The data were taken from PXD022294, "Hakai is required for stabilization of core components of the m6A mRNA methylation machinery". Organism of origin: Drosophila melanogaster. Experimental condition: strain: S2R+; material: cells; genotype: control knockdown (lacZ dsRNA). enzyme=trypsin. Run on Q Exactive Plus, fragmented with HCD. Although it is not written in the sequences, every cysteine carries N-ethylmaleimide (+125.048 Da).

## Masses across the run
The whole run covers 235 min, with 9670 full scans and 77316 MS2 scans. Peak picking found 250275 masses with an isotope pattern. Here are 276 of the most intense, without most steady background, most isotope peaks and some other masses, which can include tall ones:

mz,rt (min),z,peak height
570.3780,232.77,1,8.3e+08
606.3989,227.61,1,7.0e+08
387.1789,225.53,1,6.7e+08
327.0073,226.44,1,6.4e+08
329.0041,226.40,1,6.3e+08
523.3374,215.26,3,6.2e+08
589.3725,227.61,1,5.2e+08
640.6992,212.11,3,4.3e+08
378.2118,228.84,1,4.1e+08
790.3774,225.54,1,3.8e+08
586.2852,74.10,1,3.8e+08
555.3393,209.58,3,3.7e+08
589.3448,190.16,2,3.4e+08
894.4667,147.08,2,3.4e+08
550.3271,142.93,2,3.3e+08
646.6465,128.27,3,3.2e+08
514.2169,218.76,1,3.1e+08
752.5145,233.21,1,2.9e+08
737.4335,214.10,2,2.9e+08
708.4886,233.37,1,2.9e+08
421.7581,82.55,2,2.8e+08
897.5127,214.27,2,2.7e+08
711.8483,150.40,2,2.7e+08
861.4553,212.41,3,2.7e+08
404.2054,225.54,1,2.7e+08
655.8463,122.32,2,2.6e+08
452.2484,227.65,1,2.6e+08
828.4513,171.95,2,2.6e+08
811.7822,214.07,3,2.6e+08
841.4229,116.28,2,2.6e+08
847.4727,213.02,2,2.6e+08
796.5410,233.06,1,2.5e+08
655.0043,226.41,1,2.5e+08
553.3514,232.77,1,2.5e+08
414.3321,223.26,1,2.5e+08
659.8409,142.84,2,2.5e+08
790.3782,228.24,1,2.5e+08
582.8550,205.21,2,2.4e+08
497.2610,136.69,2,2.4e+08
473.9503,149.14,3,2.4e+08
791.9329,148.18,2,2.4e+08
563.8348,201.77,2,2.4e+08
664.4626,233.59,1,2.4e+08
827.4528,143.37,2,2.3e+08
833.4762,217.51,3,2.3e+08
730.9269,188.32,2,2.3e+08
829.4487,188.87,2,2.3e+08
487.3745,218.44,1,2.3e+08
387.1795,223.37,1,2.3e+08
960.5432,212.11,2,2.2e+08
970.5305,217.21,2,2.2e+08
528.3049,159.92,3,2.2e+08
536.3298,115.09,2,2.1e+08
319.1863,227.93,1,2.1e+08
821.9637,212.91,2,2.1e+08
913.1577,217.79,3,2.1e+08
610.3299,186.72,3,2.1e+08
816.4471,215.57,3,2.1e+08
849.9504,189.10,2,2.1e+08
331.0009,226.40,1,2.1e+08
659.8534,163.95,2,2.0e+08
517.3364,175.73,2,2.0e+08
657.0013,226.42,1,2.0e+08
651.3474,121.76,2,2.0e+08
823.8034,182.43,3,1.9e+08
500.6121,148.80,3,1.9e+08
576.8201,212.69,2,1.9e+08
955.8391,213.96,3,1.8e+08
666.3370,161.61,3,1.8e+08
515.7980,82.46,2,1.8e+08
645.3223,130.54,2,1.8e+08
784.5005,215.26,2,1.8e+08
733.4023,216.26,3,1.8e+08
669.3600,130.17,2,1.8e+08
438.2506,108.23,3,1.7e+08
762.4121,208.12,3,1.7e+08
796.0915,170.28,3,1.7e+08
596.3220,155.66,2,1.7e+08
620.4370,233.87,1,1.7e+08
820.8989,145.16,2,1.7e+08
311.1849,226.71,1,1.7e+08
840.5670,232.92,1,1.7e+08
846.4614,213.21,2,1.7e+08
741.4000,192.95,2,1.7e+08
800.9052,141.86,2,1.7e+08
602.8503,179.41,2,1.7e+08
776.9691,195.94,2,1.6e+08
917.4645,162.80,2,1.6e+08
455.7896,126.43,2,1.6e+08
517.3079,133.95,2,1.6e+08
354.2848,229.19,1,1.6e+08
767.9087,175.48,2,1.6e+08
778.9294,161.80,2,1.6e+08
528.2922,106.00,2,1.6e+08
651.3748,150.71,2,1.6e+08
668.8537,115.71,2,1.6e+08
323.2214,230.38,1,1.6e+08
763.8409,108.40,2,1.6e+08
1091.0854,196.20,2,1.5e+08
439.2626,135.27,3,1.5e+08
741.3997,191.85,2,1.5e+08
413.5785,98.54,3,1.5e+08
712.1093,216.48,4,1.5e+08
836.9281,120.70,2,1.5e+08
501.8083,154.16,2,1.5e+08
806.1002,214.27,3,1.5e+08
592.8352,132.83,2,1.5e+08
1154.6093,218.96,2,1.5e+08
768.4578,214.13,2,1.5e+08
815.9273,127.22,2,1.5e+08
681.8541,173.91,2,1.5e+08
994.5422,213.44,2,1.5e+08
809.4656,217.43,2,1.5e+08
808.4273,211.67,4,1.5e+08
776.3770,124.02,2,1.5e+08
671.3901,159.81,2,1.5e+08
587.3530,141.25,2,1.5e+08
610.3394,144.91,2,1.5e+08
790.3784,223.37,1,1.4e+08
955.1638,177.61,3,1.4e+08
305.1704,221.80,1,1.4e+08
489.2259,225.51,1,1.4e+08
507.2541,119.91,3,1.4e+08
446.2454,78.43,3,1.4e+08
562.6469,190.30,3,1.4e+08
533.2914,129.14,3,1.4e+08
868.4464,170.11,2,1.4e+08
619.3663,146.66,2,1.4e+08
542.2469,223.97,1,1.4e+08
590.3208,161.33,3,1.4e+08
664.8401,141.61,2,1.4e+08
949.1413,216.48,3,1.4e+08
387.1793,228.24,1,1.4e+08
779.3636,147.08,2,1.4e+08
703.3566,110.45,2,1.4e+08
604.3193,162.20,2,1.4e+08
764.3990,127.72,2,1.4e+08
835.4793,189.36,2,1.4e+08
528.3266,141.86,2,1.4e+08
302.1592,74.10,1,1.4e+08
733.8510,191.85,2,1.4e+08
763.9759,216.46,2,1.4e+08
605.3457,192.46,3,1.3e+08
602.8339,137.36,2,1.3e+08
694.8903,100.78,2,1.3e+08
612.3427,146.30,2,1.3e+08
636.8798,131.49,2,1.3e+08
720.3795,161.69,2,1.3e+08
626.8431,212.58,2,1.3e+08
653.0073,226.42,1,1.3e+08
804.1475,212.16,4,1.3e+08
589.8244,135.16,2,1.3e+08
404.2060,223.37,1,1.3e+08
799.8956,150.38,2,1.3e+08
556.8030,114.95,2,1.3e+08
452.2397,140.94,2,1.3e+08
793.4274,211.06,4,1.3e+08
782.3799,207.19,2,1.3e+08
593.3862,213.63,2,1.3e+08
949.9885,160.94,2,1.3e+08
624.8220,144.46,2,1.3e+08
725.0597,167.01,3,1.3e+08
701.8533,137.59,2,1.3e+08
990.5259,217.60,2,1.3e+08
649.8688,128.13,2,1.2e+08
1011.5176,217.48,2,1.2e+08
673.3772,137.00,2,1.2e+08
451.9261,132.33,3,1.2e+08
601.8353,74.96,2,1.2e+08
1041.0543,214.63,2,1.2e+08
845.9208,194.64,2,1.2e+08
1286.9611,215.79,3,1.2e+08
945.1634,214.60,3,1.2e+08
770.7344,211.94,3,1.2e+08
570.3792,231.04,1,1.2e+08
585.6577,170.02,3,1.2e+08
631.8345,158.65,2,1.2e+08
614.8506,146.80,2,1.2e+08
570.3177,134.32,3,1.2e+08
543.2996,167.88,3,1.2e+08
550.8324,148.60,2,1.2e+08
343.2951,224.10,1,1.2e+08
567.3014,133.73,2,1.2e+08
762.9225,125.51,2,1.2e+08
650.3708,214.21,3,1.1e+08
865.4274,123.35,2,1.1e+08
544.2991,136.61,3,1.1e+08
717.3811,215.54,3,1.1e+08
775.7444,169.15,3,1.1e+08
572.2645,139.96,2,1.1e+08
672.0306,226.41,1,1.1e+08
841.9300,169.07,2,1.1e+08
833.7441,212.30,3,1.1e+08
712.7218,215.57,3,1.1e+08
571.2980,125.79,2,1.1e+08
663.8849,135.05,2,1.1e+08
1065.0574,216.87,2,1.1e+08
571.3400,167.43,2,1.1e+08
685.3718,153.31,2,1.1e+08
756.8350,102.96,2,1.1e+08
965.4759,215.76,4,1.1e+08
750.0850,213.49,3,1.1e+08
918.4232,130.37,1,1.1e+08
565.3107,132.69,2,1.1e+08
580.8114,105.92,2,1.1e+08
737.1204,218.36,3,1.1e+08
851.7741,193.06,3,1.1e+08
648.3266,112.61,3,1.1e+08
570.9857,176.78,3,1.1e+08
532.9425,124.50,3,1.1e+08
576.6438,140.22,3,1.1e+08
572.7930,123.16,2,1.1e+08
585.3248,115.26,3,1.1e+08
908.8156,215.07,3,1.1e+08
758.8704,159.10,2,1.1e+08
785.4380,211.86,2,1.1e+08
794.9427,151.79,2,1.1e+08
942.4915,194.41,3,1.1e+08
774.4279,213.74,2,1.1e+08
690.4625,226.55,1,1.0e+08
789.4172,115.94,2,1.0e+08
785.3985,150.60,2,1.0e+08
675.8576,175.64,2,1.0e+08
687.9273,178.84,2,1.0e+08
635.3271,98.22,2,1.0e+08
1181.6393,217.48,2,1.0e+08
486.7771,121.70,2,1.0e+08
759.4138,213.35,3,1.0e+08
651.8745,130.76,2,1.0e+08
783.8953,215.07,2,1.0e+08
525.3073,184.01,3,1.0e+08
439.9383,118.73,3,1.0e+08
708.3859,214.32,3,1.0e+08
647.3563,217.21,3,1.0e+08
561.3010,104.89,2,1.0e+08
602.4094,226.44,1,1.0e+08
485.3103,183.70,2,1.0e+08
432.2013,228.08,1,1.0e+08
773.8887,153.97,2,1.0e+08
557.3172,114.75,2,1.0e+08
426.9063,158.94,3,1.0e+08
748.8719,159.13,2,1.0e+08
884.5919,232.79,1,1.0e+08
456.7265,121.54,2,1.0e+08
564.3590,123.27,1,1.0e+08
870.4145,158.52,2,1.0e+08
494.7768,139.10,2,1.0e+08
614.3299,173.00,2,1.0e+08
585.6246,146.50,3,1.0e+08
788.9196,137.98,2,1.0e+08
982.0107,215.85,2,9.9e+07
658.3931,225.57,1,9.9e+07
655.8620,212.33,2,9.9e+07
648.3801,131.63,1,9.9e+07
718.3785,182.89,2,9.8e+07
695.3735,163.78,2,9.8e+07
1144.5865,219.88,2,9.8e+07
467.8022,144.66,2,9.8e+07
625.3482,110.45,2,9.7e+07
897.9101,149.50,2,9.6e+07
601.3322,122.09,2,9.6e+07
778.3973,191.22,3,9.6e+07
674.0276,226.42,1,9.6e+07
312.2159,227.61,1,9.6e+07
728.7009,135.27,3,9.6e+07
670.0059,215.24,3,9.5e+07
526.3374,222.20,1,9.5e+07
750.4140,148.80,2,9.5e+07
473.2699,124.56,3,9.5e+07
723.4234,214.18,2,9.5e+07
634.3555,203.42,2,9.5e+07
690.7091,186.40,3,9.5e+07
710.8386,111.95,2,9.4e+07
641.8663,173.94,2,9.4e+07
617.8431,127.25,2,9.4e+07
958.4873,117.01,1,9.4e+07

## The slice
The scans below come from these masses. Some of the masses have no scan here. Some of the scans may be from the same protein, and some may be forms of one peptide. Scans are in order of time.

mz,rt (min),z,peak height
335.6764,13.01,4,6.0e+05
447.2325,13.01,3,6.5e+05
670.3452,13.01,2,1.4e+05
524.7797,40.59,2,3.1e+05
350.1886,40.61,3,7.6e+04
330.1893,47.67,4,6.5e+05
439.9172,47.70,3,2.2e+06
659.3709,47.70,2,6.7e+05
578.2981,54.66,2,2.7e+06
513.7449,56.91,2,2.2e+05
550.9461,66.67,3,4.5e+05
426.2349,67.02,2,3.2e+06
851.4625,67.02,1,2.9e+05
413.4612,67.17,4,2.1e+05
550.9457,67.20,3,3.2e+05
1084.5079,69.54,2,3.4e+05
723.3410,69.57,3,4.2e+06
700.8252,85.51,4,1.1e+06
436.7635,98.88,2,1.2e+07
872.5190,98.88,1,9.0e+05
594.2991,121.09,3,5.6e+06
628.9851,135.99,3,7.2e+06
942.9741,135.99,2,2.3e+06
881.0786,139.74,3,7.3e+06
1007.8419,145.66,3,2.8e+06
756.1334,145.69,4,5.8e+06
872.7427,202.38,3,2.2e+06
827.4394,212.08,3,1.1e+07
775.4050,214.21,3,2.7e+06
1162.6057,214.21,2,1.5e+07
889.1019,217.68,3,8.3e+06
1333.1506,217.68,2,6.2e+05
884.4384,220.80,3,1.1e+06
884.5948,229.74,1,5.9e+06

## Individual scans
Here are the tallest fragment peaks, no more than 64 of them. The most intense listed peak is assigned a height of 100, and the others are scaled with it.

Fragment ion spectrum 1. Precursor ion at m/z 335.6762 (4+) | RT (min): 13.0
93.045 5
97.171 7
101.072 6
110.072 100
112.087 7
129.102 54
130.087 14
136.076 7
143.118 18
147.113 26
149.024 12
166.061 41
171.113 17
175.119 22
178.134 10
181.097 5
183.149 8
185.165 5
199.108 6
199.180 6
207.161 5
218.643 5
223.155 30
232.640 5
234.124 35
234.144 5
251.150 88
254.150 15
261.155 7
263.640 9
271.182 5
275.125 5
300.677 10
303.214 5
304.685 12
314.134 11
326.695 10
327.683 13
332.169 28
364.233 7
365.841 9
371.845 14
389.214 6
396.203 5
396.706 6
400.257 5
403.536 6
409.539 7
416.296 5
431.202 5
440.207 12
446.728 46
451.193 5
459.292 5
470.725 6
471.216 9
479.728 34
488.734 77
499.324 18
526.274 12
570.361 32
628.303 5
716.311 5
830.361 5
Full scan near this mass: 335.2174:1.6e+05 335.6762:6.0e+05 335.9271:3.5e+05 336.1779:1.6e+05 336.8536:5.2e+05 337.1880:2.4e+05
Proposed sequence: LLHPTDHHQNK (confidence 99%)
Marked peaks: Q immonium at 101.07, H immonium at 110.07, y1-H2O at 129.10, y1-NH3 at 130.09, y1 at 147.11, a2 at 199.18, y2 at 261.16, y4^2 at 263.64, int. PTD at 314.13, y5^2 at 332.17, b3 at 364.23, y9^3 at 371.85, y3 at 389.21, y10^3 at 409.54, y7-H2O^2 at 431.20, y7^2 at 440.21, int. HPTD at 451.19, y8-H2O^2 at 479.73, y8^2 at 488.73, y4 at 526.27, int. PTDHHQ at 716.31

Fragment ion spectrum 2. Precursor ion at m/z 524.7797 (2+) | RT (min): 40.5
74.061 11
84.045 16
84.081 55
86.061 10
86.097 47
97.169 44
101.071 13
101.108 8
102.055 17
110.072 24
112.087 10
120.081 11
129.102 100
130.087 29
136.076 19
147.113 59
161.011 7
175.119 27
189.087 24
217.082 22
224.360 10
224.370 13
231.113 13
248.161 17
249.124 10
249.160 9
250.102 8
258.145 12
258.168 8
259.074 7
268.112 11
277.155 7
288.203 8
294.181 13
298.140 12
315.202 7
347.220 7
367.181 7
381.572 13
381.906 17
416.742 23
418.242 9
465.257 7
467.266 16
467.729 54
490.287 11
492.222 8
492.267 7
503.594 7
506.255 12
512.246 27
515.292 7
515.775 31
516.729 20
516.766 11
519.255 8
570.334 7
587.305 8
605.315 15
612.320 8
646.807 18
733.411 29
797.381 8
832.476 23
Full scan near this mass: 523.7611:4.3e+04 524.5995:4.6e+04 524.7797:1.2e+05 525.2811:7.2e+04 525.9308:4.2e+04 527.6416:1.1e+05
Proposed sequence: DTVKDTLEK (confidence 98%)
Marked peaks: T immonium at 74.06, E-H2O immonium at 84.05, K-NH3 immonium at 84.08, L/I immonium at 86.10, K immonium at 101.11, E immonium at 102.06, y1-H2O at 129.10, y1-NH3 at 130.09, y1 at 147.11, a2 at 189.09, b2 at 217.08, y2-H2O at 258.15, b3-H2O at 298.14, y7^2 at 416.74, y8^2 at 467.27, y4 at 490.29, p-H2O^2 at 515.78, y5-H2O at 587.31, y5 at 605.32, y6 at 733.41, y7 at 832.48

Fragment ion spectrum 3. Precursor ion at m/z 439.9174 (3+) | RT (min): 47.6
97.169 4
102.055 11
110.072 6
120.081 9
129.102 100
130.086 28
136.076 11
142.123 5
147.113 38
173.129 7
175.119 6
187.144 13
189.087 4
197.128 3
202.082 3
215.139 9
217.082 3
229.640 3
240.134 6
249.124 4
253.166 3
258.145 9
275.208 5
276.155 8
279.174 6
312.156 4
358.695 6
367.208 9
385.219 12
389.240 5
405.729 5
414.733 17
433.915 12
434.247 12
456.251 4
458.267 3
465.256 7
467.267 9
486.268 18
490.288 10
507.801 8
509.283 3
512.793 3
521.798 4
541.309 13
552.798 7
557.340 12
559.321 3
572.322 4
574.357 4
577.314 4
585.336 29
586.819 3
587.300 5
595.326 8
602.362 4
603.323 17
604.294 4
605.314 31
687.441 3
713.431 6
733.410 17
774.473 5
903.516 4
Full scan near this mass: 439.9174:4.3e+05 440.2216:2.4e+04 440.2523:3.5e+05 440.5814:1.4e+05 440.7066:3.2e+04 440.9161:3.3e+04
Relative to scan 2, this peptide measures about 269.19 Da heavier. The peaks in common include that scan's y1, y4, y5, y6 and y8^2. Moved by the same mass: scan 2's b2 to 486.27 (b4 here).
Proposed sequence: IRDTVKDTLEK (confidence 99%)
Marked peaks: E immonium at 102.06, y1-H2O at 129.10, y1-NH3 at 130.09, y1 at 147.11, int. TL-CO at 187.14, int. DT-CO at 189.09, int. TL-H2O at 197.13, int. TL at 215.14, int. DT at 217.08, b2-NH3 at 253.17, y2-H2O at 258.15, y2 at 276.16, y6-NH3^2 at 358.70, y6^2 at 367.21, b3 at 385.22, y3 at 389.24, b7-H2O^2 at 405.73, b7^2 at 414.73, p-H2O^3 at 433.92, p-H2O^3+i at 434.25, b8-H2O^2 at 456.25, b8^2 at 465.26, y8^2 at 467.27, b4 at 486.27, y4 at 490.29, b9-H2O^2 at 512.79, b9^2 at 521.80, a5 at 557.34, b10-H2O^2 at 577.31, b5 at 585.34, y5-H2O at 587.30, y5 at 605.31, b6 at 713.43, y6 at 733.41

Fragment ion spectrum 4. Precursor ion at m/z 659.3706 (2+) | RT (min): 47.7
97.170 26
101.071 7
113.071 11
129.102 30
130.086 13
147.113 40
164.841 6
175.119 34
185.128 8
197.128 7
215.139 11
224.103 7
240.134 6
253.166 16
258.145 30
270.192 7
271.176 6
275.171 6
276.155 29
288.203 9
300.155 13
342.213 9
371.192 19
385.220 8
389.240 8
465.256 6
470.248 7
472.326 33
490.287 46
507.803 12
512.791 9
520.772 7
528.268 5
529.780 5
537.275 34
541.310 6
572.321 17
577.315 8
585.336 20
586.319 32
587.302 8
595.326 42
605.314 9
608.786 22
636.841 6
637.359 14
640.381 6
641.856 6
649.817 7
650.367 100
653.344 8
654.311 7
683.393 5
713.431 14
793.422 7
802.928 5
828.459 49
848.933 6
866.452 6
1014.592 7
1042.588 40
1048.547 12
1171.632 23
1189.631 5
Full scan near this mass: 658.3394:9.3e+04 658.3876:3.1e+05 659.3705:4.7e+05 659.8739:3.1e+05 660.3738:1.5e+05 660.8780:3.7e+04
The same neutral mass as scan 3, in a different charge state and at about the same time. The peaks in common include that scan's b5, b6, b8^2, y1, y2, y3, y4 and y5.
Proposed sequence: IRDTVKDTLEK (confidence 99%)
Marked peaks: y1-H2O at 129.10, y1-NH3 at 130.09, y1 at 147.11, int. TL-H2O at 197.13, int. TL at 215.14, b2-NH3 at 253.17, y2-H2O at 258.15, b2 at 270.19, y2 at 276.16, b3 at 385.22, y3 at 389.24, b8^2 at 465.26, y4 at 490.29, b9-H2O^2 at 512.79, b10-H2O^2 at 577.32, b5 at 585.34, b10^2 at 586.32, y5-H2O at 587.30, y5 at 605.31, p-H2O^2 at 650.37, b6 at 713.43, b7 at 828.46, a9 at 1014.59, b9 at 1042.59, y9 at 1048.55, b10 at 1171.63

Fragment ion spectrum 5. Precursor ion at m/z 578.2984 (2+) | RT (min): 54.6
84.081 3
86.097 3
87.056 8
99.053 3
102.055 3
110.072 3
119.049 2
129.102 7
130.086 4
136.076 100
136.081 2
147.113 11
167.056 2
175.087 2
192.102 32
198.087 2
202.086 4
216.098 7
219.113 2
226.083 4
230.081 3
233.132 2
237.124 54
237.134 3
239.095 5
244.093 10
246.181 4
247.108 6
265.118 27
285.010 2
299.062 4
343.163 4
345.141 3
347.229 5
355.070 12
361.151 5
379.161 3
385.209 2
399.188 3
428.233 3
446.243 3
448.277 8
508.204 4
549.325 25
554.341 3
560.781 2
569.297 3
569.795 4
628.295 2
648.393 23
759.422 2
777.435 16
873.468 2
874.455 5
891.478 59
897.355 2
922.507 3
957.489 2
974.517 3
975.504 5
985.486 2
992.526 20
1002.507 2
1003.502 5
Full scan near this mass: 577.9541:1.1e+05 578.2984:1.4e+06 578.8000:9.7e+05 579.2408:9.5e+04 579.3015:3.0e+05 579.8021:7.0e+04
Proposed sequence: YTNEVTTTVK (confidence 99%)
Marked peaks: K-NH3 immonium at 84.08, N immonium at 87.06, E immonium at 102.06, y1-H2O at 129.10, y1-NH3 at 130.09, Y immonium at 136.08, y1 at 147.11, int. TN-H2O at 198.09, int. TN at 216.10, int. NE-H2O at 226.08, a2 at 237.12, int. NE at 244.09, y2 at 246.18, b2-H2O at 247.11, b2 at 265.12, int. NEV at 343.16, int. TNE at 345.14, y3 at 347.23, b3-H2O at 361.15, b3 at 379.16, y8^2 at 446.24, y4 at 448.28, b4 at 508.20, y5 at 549.33, p-H2O^2 at 569.30, p-H2O^2+i at 569.80, y6 at 648.39, y7-H2O at 759.42, y7 at 777.44, y8-H2O at 873.47, y8-NH3 at 874.46, y8 at 891.48, y9-H2O at 974.52, y9-NH3 at 975.50, y9 at 992.53

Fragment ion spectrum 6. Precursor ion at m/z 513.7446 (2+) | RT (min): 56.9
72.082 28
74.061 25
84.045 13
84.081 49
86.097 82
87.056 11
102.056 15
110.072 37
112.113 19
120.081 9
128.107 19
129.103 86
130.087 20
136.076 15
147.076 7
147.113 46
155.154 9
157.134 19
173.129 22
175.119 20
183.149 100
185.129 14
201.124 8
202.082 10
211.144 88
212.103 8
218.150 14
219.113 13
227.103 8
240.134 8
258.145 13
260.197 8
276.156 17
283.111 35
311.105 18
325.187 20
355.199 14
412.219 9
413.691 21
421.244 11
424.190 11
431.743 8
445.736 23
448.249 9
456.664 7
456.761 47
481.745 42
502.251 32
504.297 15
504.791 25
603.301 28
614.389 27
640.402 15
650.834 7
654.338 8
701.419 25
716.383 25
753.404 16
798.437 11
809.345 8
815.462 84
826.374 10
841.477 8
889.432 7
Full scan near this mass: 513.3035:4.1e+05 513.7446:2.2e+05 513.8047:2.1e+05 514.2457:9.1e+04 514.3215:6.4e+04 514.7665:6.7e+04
Proposed sequence: M(ox)YLTPEEK (confidence 99%)
Marked peaks: T immonium at 74.06, E-H2O immonium at 84.05, K-NH3 immonium at 84.08, L/I immonium at 86.10, E immonium at 102.06, y1-H2O at 129.10, y1-NH3 at 130.09, Y immonium at 136.08, y1 at 147.11, y2-H2O at 258.15, y2 at 276.16, a2 at 283.11, b2 at 311.11, b3 at 424.19, p-CH4SO^2 at 481.75, y4 at 502.25, y5 at 603.30, y6 at 716.38

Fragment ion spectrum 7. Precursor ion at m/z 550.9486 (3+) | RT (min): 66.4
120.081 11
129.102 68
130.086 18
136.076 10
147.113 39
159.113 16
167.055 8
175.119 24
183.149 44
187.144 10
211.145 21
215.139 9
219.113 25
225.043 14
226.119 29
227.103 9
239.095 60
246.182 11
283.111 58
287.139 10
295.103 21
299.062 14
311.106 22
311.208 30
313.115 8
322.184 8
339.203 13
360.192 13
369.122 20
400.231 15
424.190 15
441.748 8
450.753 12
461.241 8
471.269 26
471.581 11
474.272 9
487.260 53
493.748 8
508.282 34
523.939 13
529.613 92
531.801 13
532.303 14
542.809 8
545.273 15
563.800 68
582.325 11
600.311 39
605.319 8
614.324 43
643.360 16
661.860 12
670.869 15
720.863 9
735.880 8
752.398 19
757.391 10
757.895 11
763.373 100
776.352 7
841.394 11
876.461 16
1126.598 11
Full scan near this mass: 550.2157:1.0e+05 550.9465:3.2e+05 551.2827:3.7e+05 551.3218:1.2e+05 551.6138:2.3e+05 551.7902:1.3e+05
Relative to scan 6, this peptide measures about 624.35 Da heavier. The peaks in common include that scan's b2, b3 and y1. Moved by the same mass: that scan's y4 to 1126.60 (y9 here).
Proposed sequence: M(ox)YLTPEEKHM(ox)LVK (confidence 90%)
Marked peaks: y1-H2O at 129.10, y1-NH3 at 130.09, Y immonium at 136.08, y1 at 147.11, y2 at 246.18, a2 at 283.11, b2 at 311.11, y5^2 at 322.18, b3-CH4SO at 360.19, b3 at 424.19, y7-H2O^2 at 441.75, y7^2 at 450.75, b4-CH4SO at 461.24, p-CH4SO^3 at 529.61, y9-CH4SO^2 at 531.80, y9-CH4SO^2+i at 532.30, p-NH3^3 at 545.27, y9^2 at 563.80, y10-CH4SO^2 at 582.33, y10-H2O^2 at 605.32, y10^2 at 614.32, y5 at 643.36, y11-H2O^2 at 661.86, y11^2 at 670.87, y12^2 at 752.40, y9 at 1126.60

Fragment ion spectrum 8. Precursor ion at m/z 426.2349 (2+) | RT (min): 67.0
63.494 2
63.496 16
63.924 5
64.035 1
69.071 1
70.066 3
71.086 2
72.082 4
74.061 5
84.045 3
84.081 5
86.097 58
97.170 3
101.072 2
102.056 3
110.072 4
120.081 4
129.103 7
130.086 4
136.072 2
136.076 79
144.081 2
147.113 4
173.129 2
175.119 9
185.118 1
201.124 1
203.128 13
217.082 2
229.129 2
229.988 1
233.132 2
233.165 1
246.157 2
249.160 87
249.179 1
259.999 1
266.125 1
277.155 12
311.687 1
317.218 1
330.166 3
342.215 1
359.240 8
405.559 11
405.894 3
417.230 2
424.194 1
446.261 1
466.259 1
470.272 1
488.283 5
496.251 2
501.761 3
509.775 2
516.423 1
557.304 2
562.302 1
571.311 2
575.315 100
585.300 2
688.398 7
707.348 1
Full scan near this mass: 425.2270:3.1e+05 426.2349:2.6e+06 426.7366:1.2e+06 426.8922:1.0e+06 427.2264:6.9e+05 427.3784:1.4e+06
Proposed sequence: YISELAR (confidence 99%)
Marked peaks: E-H2O immonium at 84.05, L/I immonium at 86.10, E immonium at 102.06, Y immonium at 136.08, int. IS-CO at 173.13, y1 at 175.12, int. IS at 201.12, int. SE at 217.08, y2-NH3 at 229.13, y2 at 246.16, a2 at 249.16, b2 at 277.16, int. ISE at 330.17, y3-NH3 at 342.22, y3 at 359.24, p-H2O^2 at 417.23, y4-H2O at 470.27, y4 at 488.28, y5-H2O at 557.30, y5 at 575.32, y6 at 688.40

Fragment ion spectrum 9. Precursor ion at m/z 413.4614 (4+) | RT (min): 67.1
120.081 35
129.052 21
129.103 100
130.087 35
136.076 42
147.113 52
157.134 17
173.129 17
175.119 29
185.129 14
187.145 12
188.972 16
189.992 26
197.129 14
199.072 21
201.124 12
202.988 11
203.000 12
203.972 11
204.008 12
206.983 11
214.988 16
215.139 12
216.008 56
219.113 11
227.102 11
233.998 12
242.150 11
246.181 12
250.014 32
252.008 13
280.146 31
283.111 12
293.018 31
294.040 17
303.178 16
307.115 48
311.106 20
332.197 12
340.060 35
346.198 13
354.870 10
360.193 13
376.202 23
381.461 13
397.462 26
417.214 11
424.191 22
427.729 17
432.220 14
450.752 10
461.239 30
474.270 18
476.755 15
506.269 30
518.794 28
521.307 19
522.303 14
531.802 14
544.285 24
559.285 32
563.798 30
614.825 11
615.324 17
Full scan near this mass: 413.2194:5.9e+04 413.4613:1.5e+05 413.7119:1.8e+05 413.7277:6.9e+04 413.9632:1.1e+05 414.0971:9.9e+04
The same neutral mass as scan 7, at another charge. Recurring here: that scan's b2, b3, y1, y2, y7^2 and y9^2.
Proposed sequence: M(ox)YLTPEEKHM(ox)LVK (confidence 99%)
Marked peaks: y1-H2O at 129.10, y1-NH3 at 130.09, Y immonium at 136.08, y1 at 147.11, y2 at 246.18, a2 at 283.11, b2 at 311.11, b3-CH4SO at 360.19, y9^3 at 376.20, p-CH4SO^4 at 397.46, b3 at 424.19, y7^2 at 450.75, b4-CH4SO at 461.24, y8-H2O^2 at 506.27, y9-CH4SO^2 at 531.80, y9^2 at 563.80

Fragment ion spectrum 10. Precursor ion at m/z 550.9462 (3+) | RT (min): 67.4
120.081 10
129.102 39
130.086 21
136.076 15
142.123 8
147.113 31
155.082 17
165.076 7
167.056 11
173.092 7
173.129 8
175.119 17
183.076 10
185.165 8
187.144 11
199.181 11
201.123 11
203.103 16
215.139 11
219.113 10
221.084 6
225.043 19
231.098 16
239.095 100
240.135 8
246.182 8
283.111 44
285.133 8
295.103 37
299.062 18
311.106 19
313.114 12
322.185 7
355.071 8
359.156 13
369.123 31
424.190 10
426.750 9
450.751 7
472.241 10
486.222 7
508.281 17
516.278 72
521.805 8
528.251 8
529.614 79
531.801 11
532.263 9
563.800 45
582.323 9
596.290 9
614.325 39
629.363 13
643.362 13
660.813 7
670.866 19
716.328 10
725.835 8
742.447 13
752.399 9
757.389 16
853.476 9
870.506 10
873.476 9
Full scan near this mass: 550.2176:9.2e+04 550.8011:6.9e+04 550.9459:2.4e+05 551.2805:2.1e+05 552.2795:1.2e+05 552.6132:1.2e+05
The same neutral mass as scan 9, at another charge and at about the same time. Shared peaks include scan 9's b2, b3, y1, y2, y7^2 and y9^2.
Proposed sequence: M(ox)YLTPEEKHM(ox)LVK (confidence 99%)
Marked peaks: y1-H2O at 129.10, y1-NH3 at 130.09, Y immonium at 136.08, y1 at 147.11, y2 at 246.18, a2 at 283.11, b2 at 311.11, y5^2 at 322.19, b3 at 424.19, y7^2 at 450.75, p-CH4SO^3 at 529.61, y9-CH4SO^2 at 531.80, y9^2 at 563.80, y10-CH4SO^2 at 582.32, y10^2 at 614.33, y5 at 643.36, y11^2 at 670.87, y12^2 at 752.40

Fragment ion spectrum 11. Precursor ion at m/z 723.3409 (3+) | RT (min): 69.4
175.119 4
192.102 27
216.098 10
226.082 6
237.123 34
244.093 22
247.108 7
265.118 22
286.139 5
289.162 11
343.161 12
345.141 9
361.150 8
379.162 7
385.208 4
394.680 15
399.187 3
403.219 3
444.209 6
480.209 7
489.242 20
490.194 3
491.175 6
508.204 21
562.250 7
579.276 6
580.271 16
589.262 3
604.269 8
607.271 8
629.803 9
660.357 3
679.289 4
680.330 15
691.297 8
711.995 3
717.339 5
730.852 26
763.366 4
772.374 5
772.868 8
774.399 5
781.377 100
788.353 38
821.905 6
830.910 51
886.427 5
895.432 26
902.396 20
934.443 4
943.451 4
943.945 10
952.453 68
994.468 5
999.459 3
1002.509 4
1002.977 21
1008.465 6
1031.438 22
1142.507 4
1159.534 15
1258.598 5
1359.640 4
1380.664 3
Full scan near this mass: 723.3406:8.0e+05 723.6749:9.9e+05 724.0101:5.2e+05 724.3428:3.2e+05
Compared with scan 5, the neutral mass is about 1012.42 Da heavier. Recurring here: scan 5's b2, b3 and b4. Moved by the same mass, divided by the ion's charge: scan 5's y1 to 1159.53 (y10 here), y2 to 1258.60 (y11 here), y3 to 1359.64 (y12 here), y8^2 to 952.45 (y17^2 here).
Proposed sequence: YTNEVTTTVKENPSDAENR (confidence 99%)
Marked peaks: y1 at 175.12, int. TN at 216.10, int. NE-H2O at 226.08, a2 at 237.12, int. NE at 244.09, b2-H2O at 247.11, b2 at 265.12, y2 at 289.16, int. NEV at 343.16, int. TNE at 345.14, b3-H2O at 361.15, b3 at 379.16, y7^2 at 394.68, int. VTTT at 403.22, int. TNEV at 444.21, a4 at 480.21, y4 at 489.24, b4-H2O at 490.19, b4-NH3 at 491.18, b4 at 508.20, a5 at 579.28, y10^2 at 580.27, b5-H2O at 589.26, y5 at 604.27, b5 at 607.27, y11^2 at 629.80, y12^2 at 680.33, y6 at 691.30, p-H2O^3 at 717.34, y13^2 at 730.85, y14-H2O^2 at 772.37, y14-NH3^2 at 772.87, y14^2 at 781.38, y7 at 788.35, y15-H2O^2 at 821.91, y15^2 at 830.91, y16-H2O^2 at 886.43, y16^2 at 895.43, y8 at 902.40, y17-H2O^2 at 943.45, y17-NH3^2 at 943.95, y17^2 at 952.45, y18-NH3^2 at 994.47, y18^2 at 1002.98, y9 at 1031.44, y10-NH3 at 1142.51, y10 at 1159.53, y11 at 1258.60, y12 at 1359.64, b12 at 1380.66

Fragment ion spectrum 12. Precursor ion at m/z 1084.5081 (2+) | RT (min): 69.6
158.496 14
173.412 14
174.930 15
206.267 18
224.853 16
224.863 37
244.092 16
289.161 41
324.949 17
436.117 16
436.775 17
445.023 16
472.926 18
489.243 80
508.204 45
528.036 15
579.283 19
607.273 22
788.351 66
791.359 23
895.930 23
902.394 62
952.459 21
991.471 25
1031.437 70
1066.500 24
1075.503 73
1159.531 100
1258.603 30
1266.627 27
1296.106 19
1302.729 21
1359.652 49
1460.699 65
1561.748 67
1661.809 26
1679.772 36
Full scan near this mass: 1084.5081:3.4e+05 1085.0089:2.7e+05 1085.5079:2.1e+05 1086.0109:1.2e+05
The same neutral mass as scan 11, at another charge and at about the same time. Shared peaks include that scan's y4, y7, y8, y9, y10, y11, y12 and y17^2.
Proposed sequence: YTNEVTTTVKENPSDAENR (confidence 99%)
Marked peaks: int. NE at 244.09, y2 at 289.16, y4 at 489.24, b4 at 508.20, b5 at 607.27, y7 at 788.35, b7-H2O at 791.36, y8 at 902.39, y17^2 at 952.46, b9-H2O at 991.47, y9 at 1031.44, p-H2O^2 at 1075.50, y10 at 1159.53, y11 at 1258.60, b11 at 1266.63, y12 at 1359.65, y13 at 1460.70, y14 at 1561.75, b15 at 1679.77

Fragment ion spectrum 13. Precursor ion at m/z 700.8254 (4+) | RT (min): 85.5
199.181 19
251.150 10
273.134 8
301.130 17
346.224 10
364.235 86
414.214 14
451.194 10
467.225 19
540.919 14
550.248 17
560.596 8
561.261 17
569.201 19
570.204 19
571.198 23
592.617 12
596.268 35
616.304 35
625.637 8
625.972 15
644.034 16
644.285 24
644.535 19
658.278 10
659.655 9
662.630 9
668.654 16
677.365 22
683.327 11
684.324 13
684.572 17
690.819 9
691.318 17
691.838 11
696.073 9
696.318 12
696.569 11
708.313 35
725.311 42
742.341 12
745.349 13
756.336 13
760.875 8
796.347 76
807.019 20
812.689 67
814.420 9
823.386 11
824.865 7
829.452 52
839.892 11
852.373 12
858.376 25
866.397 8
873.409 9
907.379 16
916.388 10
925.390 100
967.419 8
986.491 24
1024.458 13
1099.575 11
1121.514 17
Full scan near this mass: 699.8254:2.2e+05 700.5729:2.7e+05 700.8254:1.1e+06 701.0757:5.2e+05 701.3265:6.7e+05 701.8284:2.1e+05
Proposed sequence: LLHPTDHHQNKECPVEAEEYER selected as M+1 (confidence 99%)
Marked peaks: a2 at 199.18, int. LH at 251.15, b3-H2O at 346.22, b3 at 364.24, int. HPTD at 451.19, y3 at 467.23, y9^2 at 561.26, b14^3 at 592.62, y4 at 596.27, b15^3 at 625.64, b15^3+i at 625.97, y20^4 at 644.03, y20^4+i at 644.29, y20^4+2i at 644.54, y15^3 at 662.63, b16^3 at 668.65, b6 at 677.37, p-H2O^4 at 696.07, p-NH3^4 at 696.32, p-NH3^4+i at 696.57, y16^3 at 708.31, y5 at 725.31, y6 at 796.35, y19^3 at 812.69, b7 at 814.42, b13^2 at 839.89, y13-NH3^2 at 852.37, y20^3 at 858.38, y7-H2O at 907.38, y14-NH3^2 at 916.39, y7 at 925.39, y8 at 1024.46, y9 at 1121.51

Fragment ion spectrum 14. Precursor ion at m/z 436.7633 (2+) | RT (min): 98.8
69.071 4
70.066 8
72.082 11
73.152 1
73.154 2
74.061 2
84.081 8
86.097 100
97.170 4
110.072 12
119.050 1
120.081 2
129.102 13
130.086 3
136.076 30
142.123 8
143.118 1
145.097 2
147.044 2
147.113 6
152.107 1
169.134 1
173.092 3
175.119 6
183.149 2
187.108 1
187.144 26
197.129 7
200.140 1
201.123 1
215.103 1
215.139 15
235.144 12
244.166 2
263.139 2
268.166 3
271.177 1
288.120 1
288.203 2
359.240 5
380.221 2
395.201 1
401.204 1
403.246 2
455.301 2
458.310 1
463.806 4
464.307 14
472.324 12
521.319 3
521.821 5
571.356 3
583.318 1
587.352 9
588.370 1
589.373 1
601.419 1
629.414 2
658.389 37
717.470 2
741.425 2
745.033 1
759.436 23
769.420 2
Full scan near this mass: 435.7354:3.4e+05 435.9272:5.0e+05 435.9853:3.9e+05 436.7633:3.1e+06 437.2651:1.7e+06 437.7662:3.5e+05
Proposed sequence: ITADLALR (confidence 99%)
Marked peaks: T immonium at 74.06, L/I immonium at 86.10, int. TA-CO at 145.10, int. TA at 173.09, y1 at 175.12, a2 at 187.14, b2-H2O at 197.13, b2 at 215.14, b3-H2O at 268.17, y2-NH3 at 271.18, int. TAD at 288.12, y2 at 288.20, y3 at 359.24, y7^2 at 380.22, b4 at 401.20, y4-NH3 at 455.30, y4 at 472.32, y5 at 587.35, y6 at 658.39, y7-H2O at 741.43, y7 at 759.44

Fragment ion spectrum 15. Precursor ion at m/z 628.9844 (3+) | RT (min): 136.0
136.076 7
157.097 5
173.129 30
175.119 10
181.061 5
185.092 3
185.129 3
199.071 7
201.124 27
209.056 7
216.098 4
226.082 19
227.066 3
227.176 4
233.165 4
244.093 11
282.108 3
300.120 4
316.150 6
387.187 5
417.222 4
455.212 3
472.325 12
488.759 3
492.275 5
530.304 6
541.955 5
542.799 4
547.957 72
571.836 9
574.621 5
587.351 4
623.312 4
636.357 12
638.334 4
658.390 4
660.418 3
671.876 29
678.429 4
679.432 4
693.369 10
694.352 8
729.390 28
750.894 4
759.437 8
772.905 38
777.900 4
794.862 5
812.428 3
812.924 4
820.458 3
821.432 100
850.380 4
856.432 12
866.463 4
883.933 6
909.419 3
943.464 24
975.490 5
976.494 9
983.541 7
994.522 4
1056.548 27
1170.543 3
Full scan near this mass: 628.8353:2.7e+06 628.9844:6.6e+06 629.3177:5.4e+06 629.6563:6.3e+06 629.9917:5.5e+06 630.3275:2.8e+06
Against scan 14, this peptide measures about 1012.42 Da heavier. Shared peaks include scan 14's y1, y4, y5, y6 and y7.
Proposed sequence: ENPSDAENRITADLALR (confidence 99%)
Marked peaks: int. PS-CO at 157.10, y1 at 175.12, int. PS at 185.09, int. LA at 185.13, a2 at 216.10, b2-H2O at 226.08, b2-NH3 at 227.07, b2 at 244.09, int. PSD-H2O at 282.11, int. PSD at 300.12, y4 at 472.33, y15^3 at 547.96, y10^2 at 571.84, y5 at 587.35, p-NH3^3 at 623.31, y11^2 at 636.36, y6 at 658.39, y12^2 at 671.88, y13^2 at 729.39, y7 at 759.44, y14^2 at 772.91, y15-H2O^2 at 812.43, y15-NH3^2 at 812.92, y15^2 at 821.43

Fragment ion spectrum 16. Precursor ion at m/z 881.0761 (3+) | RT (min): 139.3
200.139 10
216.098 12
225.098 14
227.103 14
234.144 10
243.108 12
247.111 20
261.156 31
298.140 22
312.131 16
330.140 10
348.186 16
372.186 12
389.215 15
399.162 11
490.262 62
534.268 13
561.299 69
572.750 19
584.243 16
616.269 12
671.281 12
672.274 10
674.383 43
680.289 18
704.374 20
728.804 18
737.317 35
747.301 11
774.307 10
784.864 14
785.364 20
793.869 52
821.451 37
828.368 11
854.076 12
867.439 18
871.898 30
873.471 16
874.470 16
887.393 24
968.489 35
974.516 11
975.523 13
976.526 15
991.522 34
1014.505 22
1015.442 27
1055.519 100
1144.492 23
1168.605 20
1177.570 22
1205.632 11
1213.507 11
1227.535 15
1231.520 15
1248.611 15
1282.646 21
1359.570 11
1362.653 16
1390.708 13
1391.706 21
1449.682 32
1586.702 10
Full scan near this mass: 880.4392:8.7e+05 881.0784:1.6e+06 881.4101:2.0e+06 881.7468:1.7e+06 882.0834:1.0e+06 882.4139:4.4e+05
Proposed sequence: VM(ox)SDSHTLQESQNLSM(ox)FLATQNK (confidence 99%)
Marked peaks: int. SQ at 216.10, int. SH at 225.10, int. QN at 243.11, b2 at 247.11, y2 at 261.16, int. SQN-H2O at 312.13, int. SQN at 330.14, y3-NH3 at 372.19, y3 at 389.22, y4 at 490.26, y5 at 561.30, b10^2 at 572.75, b11^2 at 616.27, y6 at 674.38, b13-NH3^2 at 728.80, b13^2 at 737.32, b7 at 774.31, y7 at 821.45, b15-H2O^2 at 828.37, b8 at 887.39, y8 at 968.49, y9-CH4SO at 991.52, b9 at 1015.44, y9 at 1055.52, b10 at 1144.49, y10 at 1168.61, b11-H2O at 1213.51, b11 at 1231.52, y11 at 1282.65, b14 at 1586.70

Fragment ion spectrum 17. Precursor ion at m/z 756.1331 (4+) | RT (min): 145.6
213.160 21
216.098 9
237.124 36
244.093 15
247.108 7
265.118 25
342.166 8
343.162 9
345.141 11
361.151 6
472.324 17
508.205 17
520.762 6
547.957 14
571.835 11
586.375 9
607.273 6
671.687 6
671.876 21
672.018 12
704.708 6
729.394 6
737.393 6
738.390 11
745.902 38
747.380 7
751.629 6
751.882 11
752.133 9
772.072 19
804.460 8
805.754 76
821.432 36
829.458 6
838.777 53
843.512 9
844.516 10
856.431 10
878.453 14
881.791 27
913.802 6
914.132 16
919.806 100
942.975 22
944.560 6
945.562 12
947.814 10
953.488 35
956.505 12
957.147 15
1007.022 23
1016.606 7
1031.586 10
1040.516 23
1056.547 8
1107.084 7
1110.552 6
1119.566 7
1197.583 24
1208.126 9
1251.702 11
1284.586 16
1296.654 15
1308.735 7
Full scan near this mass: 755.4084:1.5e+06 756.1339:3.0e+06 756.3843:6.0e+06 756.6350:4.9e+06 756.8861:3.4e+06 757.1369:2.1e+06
Against scan 11, this peptide measures about 853.50 Da heavier. The peaks in common include scan 11's b2, b4 and b5. Shifted by that mass, divided by the ion's charge: that scan's y7^2 to 821.43 (y15^2 here), y10^2 to 1007.02 (y18^2 here), y11^2 to 1056.55 (y19^2 here), y12^2 to 1107.08 (y20^2 here), y14^2 to 1208.13 (y22^2 here).
Proposed sequence: YTNEVTTTVKENPSDAENRITADLALR (confidence 99%)
Marked peaks: int. TN at 216.10, a2 at 237.12, int. NE at 244.09, b2-H2O at 247.11, b2 at 265.12, int. NEV at 343.16, int. TNE at 345.14, b3-H2O at 361.15, y4 at 472.32, b4 at 508.21, y15^3 at 547.96, y10^2 at 571.84, b5 at 607.27, y18^3 at 671.69, y12^2 at 671.88, y18^3+i at 672.02, y19^3 at 704.71, y13^2 at 729.39, y20^3 at 738.39, p-H2O^4 at 751.63, p-NH3^4 at 751.88, p-NH3^4+i at 752.13, y21^3 at 772.07, y22^3 at 805.75, y15^2 at 821.43, y23^3 at 838.78, y16^2 at 878.45, y24^3 at 881.79, y25^3 at 919.81, y17^2 at 942.98, y26^3 at 953.49, y18^2 at 1007.02, y19^2 at 1056.55, y20^2 at 1107.08, b10-H2O at 1119.57, y22^2 at 1208.13

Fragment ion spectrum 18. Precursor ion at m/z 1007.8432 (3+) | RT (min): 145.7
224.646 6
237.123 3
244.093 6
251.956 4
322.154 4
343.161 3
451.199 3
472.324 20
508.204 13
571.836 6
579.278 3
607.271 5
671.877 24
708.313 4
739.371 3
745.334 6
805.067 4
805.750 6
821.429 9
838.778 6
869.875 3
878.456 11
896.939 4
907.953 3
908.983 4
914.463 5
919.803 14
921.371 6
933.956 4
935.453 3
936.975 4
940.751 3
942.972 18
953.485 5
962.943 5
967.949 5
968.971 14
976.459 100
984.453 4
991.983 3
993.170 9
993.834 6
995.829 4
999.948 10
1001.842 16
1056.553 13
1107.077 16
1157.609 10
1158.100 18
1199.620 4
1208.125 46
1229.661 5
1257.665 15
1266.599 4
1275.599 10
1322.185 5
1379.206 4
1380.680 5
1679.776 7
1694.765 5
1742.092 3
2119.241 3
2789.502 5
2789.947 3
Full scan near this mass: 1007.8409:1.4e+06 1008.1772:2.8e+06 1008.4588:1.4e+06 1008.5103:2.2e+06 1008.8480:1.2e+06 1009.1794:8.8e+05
Same neutral mass as scan 17, in a different charge state and at about the same time. The peaks in common include scan 17's y15^2, y16^2, y17^2, y19^2, y20^2, y22^2, y25^3 and y26^3.
Proposed sequence: YTNEVTTTVKENPSDAENRITADLALR (confidence 99%)
Marked peaks: a2 at 237.12, int. NE at 244.09, int. NEV at 343.16, y4 at 472.32, b4 at 508.20, y10^2 at 571.84, a5 at 579.28, b5 at 607.27, y12^2 at 671.88, b6 at 708.31, b13^2 at 739.37, y15^2 at 821.43, y16^2 at 878.46, y25^3 at 919.80, y17-H2O^2 at 933.96, y17^2 at 942.97, y26^3 at 953.49, p-H2O^3 at 1001.84, y19^2 at 1056.55, y20^2 at 1107.08, y21^2 at 1157.61, y22-NH3^2 at 1199.62, y22^2 at 1208.13, y23^2 at 1257.67, b23^2 at 1275.60, y24^2 at 1322.19, y25^2 at 1379.21, b12 at 1380.68, b15 at 1679.78

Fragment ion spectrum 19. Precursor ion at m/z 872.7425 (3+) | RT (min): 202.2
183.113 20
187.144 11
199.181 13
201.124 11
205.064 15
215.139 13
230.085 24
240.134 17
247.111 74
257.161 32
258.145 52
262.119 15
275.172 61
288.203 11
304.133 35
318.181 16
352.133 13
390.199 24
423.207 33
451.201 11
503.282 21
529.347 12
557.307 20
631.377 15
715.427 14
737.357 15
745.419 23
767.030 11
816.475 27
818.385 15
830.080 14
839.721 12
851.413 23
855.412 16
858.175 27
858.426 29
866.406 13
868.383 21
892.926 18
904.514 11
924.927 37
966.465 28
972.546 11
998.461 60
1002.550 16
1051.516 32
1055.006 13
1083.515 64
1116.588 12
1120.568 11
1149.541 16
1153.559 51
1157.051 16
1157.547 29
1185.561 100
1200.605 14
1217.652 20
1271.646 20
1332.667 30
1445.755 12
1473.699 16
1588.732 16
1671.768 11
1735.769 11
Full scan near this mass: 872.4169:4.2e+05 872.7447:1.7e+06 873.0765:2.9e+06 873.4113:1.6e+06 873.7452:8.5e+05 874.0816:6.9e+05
Proposed sequence: VM(ox)GFGLFLM(ox)DSDACNINKLDQK (confidence 99%)
Marked peaks: b2-CH4SO at 183.11, int. M(ox)G at 205.06, b3-CH4SO at 240.13, b2 at 247.11, y2-H2O at 257.16, y2-NH3 at 258.15, int. GFG at 262.12, y2 at 275.17, b3 at 304.13, int. FGL at 318.18, int. M(ox)GF at 352.13, y3 at 390.20, a4 at 423.21, b4 at 451.20, y4 at 503.28, b6-CH4SO at 557.31, y5 at 631.38, y12^2 at 737.36, y6 at 745.42, y21^3 at 839.72, p-CH4SO^3 at 851.41, y14^2 at 868.38, y15-CH4SO^2 at 892.93, y15^2 at 924.93, y16-CH4SO^2 at 966.47, y8 at 972.55, y16^2 at 998.46, y18-CH4SO^2 at 1051.52, y17^2 at 1055.01, y18^2 at 1083.52, y20-CH4SO^2 at 1153.56, y19^2 at 1157.05, y19^2+i at 1157.55, y20^2 at 1185.56, y9 at 1200.61, y10 at 1271.65, y12 at 1473.70, y13 at 1588.73, y14-CH4SO at 1671.77, y14 at 1735.77

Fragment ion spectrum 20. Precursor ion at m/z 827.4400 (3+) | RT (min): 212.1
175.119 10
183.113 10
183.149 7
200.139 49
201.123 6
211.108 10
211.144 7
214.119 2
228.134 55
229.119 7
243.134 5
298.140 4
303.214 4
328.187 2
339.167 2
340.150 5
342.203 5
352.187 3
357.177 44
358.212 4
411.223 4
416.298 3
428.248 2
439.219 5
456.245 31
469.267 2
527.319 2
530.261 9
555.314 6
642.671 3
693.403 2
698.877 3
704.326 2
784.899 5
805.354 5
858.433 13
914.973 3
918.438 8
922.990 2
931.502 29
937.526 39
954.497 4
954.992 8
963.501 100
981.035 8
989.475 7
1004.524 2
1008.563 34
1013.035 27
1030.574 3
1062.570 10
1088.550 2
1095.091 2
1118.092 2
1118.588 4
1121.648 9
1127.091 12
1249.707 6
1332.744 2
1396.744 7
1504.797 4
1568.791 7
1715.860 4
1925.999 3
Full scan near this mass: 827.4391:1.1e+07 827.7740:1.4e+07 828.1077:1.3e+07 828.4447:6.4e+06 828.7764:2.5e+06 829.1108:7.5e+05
Proposed sequence: NLEVVPLFGDM(ox)QIAPFNYIKR (confidence 99%)
Marked peaks: y1 at 175.12, int. PL-CO at 183.15, a2 at 200.14, int. EV-CO at 201.12, b2-NH3 at 211.11, int. PL at 211.14, b2 at 228.13, int. EV at 229.12, int. LE at 243.13, y2 at 303.21, int. EVV at 328.19, b3-H2O at 339.17, b3-NH3 at 340.15, int. LEV at 342.20, b3 at 357.18, int. PLF at 358.21, y3 at 416.30, a4 at 428.25, b4-NH3 at 439.22, b4 at 456.25, y7^2 at 469.27, a5 at 527.32, int. PLFGD at 530.26, b5 at 555.31, y5 at 693.40, y11^2 at 698.88, y13^2 at 784.90, y14^2 at 858.43, y15^2 at 914.97, y16-CH4SO^2 at 931.50, y7 at 937.53, y16-H2O^2 at 954.50, y16-NH3^2 at 954.99, y16^2 at 963.50, y17-CH4SO^2 at 981.04, y17-NH3^2 at 1004.52, y8 at 1008.56, y17^2 at 1013.04, y18-CH4SO^2 at 1030.57, y18^2 at 1062.57, y19-CH4SO^2 at 1095.09, y19-H2O^2 at 1118.09, y19-NH3^2 at 1118.59, y9 at 1121.65, y19^2 at 1127.09, y10 at 1249.71, y11-CH4SO at 1332.74, y11 at 1396.74, y13-CH4SO at 1504.80, y13 at 1568.79, y14 at 1715.86, y16 at 1926.00

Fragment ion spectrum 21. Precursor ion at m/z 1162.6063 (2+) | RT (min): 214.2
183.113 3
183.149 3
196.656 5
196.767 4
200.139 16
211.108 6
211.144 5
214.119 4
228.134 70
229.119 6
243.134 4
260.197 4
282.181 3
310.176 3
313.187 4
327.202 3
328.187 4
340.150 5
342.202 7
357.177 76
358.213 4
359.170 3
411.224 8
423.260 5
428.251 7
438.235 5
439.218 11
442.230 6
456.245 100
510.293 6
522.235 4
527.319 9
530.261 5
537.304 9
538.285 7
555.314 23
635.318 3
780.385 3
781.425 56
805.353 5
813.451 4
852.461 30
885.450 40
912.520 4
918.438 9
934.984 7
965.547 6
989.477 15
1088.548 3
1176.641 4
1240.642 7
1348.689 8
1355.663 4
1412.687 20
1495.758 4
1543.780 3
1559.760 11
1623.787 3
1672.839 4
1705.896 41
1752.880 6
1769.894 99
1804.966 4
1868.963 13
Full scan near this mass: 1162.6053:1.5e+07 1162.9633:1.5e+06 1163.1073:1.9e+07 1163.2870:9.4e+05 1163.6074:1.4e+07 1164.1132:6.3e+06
Against scan 20, the neutral mass is about 156.10 Da lighter. Recurring here: scan 20's b2, b3, b4 and b5. Shifted by that mass: scan 20's y3 to 260.20 (y2 here), y5 to 537.30 (y4 here), y7 to 781.43 (y6 here), y8 to 852.46 (y7 here), y9 to 965.55 (y8 here).
Proposed sequence: NLEVVPLFGDM(ox)QIAPFNYIK (confidence 99%)
Marked peaks: int. PL-CO at 183.15, a2 at 200.14, b2-NH3 at 211.11, int. PL at 211.14, b2 at 228.13, int. EV at 229.12, int. LE at 243.13, y2 at 260.20, int. IAP at 282.18, int. EVV-H2O at 310.18, int. QIA at 313.19, int. EVV at 328.19, b3-NH3 at 340.15, int. LEV at 342.20, b3 at 357.18, int. PLF at 358.21, int. PFN at 359.17, y3 at 423.26, a4 at 428.25, b4-H2O at 438.24, b4-NH3 at 439.22, b4 at 456.25, int. PFNY at 522.24, a5 at 527.32, int. PLFGD at 530.26, y4 at 537.30, b5-NH3 at 538.29, b5 at 555.31, int. PFNYI at 635.32, y13^2 at 780.39, y6 at 781.43, y7 at 852.46, y15^2 at 885.45, b8 at 912.52, y16^2 at 934.98, y8 at 965.55, y10-CH4SO at 1176.64, y10 at 1240.64, y12-CH4SO at 1348.69, y11 at 1355.66, y12 at 1412.69, y13-CH4SO at 1495.76, b14 at 1543.78, y13 at 1559.76, y14 at 1672.84, y15-CH4SO at 1705.90, y15-NH3 at 1752.88, y15 at 1769.89, y16-CH4SO at 1804.97, y16 at 1868.96

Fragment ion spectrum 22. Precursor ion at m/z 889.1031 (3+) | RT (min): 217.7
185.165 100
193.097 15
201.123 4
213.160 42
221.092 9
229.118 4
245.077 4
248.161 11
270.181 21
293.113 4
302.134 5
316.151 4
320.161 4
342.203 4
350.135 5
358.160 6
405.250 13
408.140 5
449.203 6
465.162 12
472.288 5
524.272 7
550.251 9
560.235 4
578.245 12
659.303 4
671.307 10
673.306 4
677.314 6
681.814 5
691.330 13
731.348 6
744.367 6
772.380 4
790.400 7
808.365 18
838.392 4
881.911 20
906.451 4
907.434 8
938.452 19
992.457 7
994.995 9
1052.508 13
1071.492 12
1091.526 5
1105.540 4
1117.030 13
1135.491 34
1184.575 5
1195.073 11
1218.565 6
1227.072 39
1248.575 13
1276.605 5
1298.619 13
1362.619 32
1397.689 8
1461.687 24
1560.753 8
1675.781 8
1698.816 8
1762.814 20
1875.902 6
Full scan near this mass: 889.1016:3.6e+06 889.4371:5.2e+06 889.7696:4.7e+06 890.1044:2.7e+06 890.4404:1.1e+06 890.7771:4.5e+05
Proposed sequence: IVGYEDLLSDVVNICVHM(ox)FETK (confidence 99%)
Marked peaks: a2 at 185.17, int. GY-CO at 193.10, int. LS at 201.12, b2 at 213.16, int. GY at 221.09, int. DL at 229.12, int. ED at 245.08, y2 at 248.16, b3 at 270.18, int. YE at 293.11, int. SDV at 302.13, int. LSD at 316.15, int. VGY at 320.16, int. DLL at 342.20, int. GYE at 350.14, int. EDL at 358.16, int. YED at 408.14, int. VGYE at 449.20, int. GYED at 465.16, y4 at 524.27, b6-H2O at 659.30, y5 at 671.31, y10-NH3^2 at 673.31, b6 at 677.31, y10^2 at 681.81, y11^2 at 731.35, y6-CH4SO at 744.37, b7-H2O at 772.38, b7 at 790.40, y6 at 808.37, y13^2 at 838.39, y14^2 at 881.91, y15-CH4SO^2 at 906.45, y7 at 907.43, y15^2 at 938.45, y16^2 at 995.00, y17^2 at 1052.51, y8-CH4SO at 1071.49, b10 at 1105.54, y18^2 at 1117.03, y8 at 1135.49, y9-CH4SO at 1184.58, y20-CH4SO^2 at 1195.07, y20-NH3^2 at 1218.57, y20^2 at 1227.07, y9 at 1248.58, y21^2 at 1276.61, y10-CH4SO at 1298.62, y10 at 1362.62, y11-CH4SO at 1397.69, y11 at 1461.69, y12 at 1560.75, y13 at 1675.78, y14-CH4SO at 1698.82, y14 at 1762.81, y15 at 1875.90

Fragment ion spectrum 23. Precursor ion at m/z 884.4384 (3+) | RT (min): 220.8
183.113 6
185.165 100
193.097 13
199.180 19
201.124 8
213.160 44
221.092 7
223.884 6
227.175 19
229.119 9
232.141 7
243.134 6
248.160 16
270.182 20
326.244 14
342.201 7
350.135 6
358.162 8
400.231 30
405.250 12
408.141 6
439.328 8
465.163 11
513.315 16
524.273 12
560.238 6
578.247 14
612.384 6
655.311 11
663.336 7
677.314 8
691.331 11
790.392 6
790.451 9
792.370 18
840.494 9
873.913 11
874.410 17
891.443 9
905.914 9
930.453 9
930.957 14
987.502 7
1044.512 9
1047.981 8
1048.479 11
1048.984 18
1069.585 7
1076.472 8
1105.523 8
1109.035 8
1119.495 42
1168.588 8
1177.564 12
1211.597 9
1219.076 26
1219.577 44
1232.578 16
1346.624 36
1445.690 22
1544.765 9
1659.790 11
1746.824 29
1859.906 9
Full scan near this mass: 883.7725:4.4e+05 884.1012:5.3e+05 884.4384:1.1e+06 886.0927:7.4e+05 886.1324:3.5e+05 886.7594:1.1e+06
Proposed sequence: IVGYEDLLSDVVNICVHMFETK selected as M+2 (confidence 99%)
Marked peaks: int. LS-H2O at 183.11, a2 at 185.17, int. GY-CO at 193.10, int. LL-CO at 199.18, int. LS at 201.12, b2 at 213.16, int. GY at 221.09, int. LL at 227.18, int. DL at 229.12, y2 at 248.16, b3 at 270.18, int. DLL at 342.20, int. GYE at 350.14, int. EDL at 358.16, int. YED at 408.14, int. GYED at 465.16, y4 at 524.27, y5 at 655.31, b6 at 677.31, b7 at 790.39, y6 at 792.37, y14^2 at 873.91, y7-NH3 at 874.41, y7 at 891.44, y15^2 at 930.45, y15^2+i at 930.96, y17^2 at 1044.51, y18^2 at 1109.04, y8 at 1119.50, y20^2 at 1219.08, y20^2+i at 1219.58, y9 at 1232.58, y10 at 1346.62, y11 at 1445.69, y12 at 1544.77, y13 at 1659.79, y14 at 1746.82, y15 at 1859.91

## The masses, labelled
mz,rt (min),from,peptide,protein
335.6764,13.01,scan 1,LLHPTDHHQNK,Cyfip
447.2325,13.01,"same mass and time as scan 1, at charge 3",LLHPTDHHQNK,Cyfip
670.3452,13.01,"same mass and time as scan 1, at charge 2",LLHPTDHHQNK,Cyfip
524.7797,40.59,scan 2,DTVKDTLEK,Cyfip
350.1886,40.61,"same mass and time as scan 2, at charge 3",DTVKDTLEK,Cyfip
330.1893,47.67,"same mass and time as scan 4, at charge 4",IRDTVKDTLEK,Cyfip
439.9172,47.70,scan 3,IRDTVKDTLEK,Cyfip
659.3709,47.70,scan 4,IRDTVKDTLEK,Cyfip
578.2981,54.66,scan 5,YTNEVTTTVK,Cyfip
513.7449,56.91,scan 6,M(ox)YLTPEEK,Cyfip
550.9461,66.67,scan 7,M(ox)YLTPEEKHM(ox)LVK,Cyfip
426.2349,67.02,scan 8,YISELAR,Cyfip
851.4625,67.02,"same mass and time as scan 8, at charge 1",YISELAR,Cyfip
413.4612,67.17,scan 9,M(ox)YLTPEEKHM(ox)LVK,Cyfip
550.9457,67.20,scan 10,M(ox)YLTPEEKHM(ox)LVK,Cyfip
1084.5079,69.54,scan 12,YTNEVTTTVKENPSDAENR,Cyfip
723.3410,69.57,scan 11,YTNEVTTTVKENPSDAENR,Cyfip
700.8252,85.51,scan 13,LLHPTDHHQNKECPVEAEEYER selected as M+1,Cyfip
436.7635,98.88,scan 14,ITADLALR,Cyfip
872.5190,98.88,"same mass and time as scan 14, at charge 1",ITADLALR,Cyfip
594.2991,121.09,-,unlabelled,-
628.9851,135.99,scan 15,ENPSDAENRITADLALR,Cyfip
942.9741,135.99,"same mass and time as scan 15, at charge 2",ENPSDAENRITADLALR,Cyfip
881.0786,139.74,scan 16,VM(ox)SDSHTLQESQNLSM(ox)FLATQNK,Cyfip
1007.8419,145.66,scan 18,YTNEVTTTVKENPSDAENRITADLALR,Cyfip
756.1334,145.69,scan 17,YTNEVTTTVKENPSDAENRITADLALR,Cyfip
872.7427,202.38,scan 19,VM(ox)GFGLFLM(ox)DSDACNINKLDQK,Cyfip
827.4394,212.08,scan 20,NLEVVPLFGDM(ox)QIAPFNYIKR,Cyfip
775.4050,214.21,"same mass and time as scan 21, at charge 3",NLEVVPLFGDM(ox)QIAPFNYIK,Cyfip
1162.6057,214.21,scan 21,NLEVVPLFGDM(ox)QIAPFNYIK,Cyfip
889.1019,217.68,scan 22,IVGYEDLLSDVVNICVHM(ox)FETK,Cyfip
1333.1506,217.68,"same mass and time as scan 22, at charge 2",IVGYEDLLSDVVNICVHM(ox)FETK,Cyfip
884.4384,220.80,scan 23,IVGYEDLLSDVVNICVHMFETK selected as M+2,Cyfip
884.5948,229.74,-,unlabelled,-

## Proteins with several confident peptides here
- Scans 1, 2, 3, 4, 5, 6, 7, 8, 9, 10, 11, 12, 13, 14, 15, 16, 17, 18, 19, 20, 21, 22 and 23: 17 peptides of Cytoplasmic FMR1-interacting protein (Cyfip, Q9VF87). These scans cover residues 197-287, 301-321, 358-391 and 411-432 of its 1291 residues.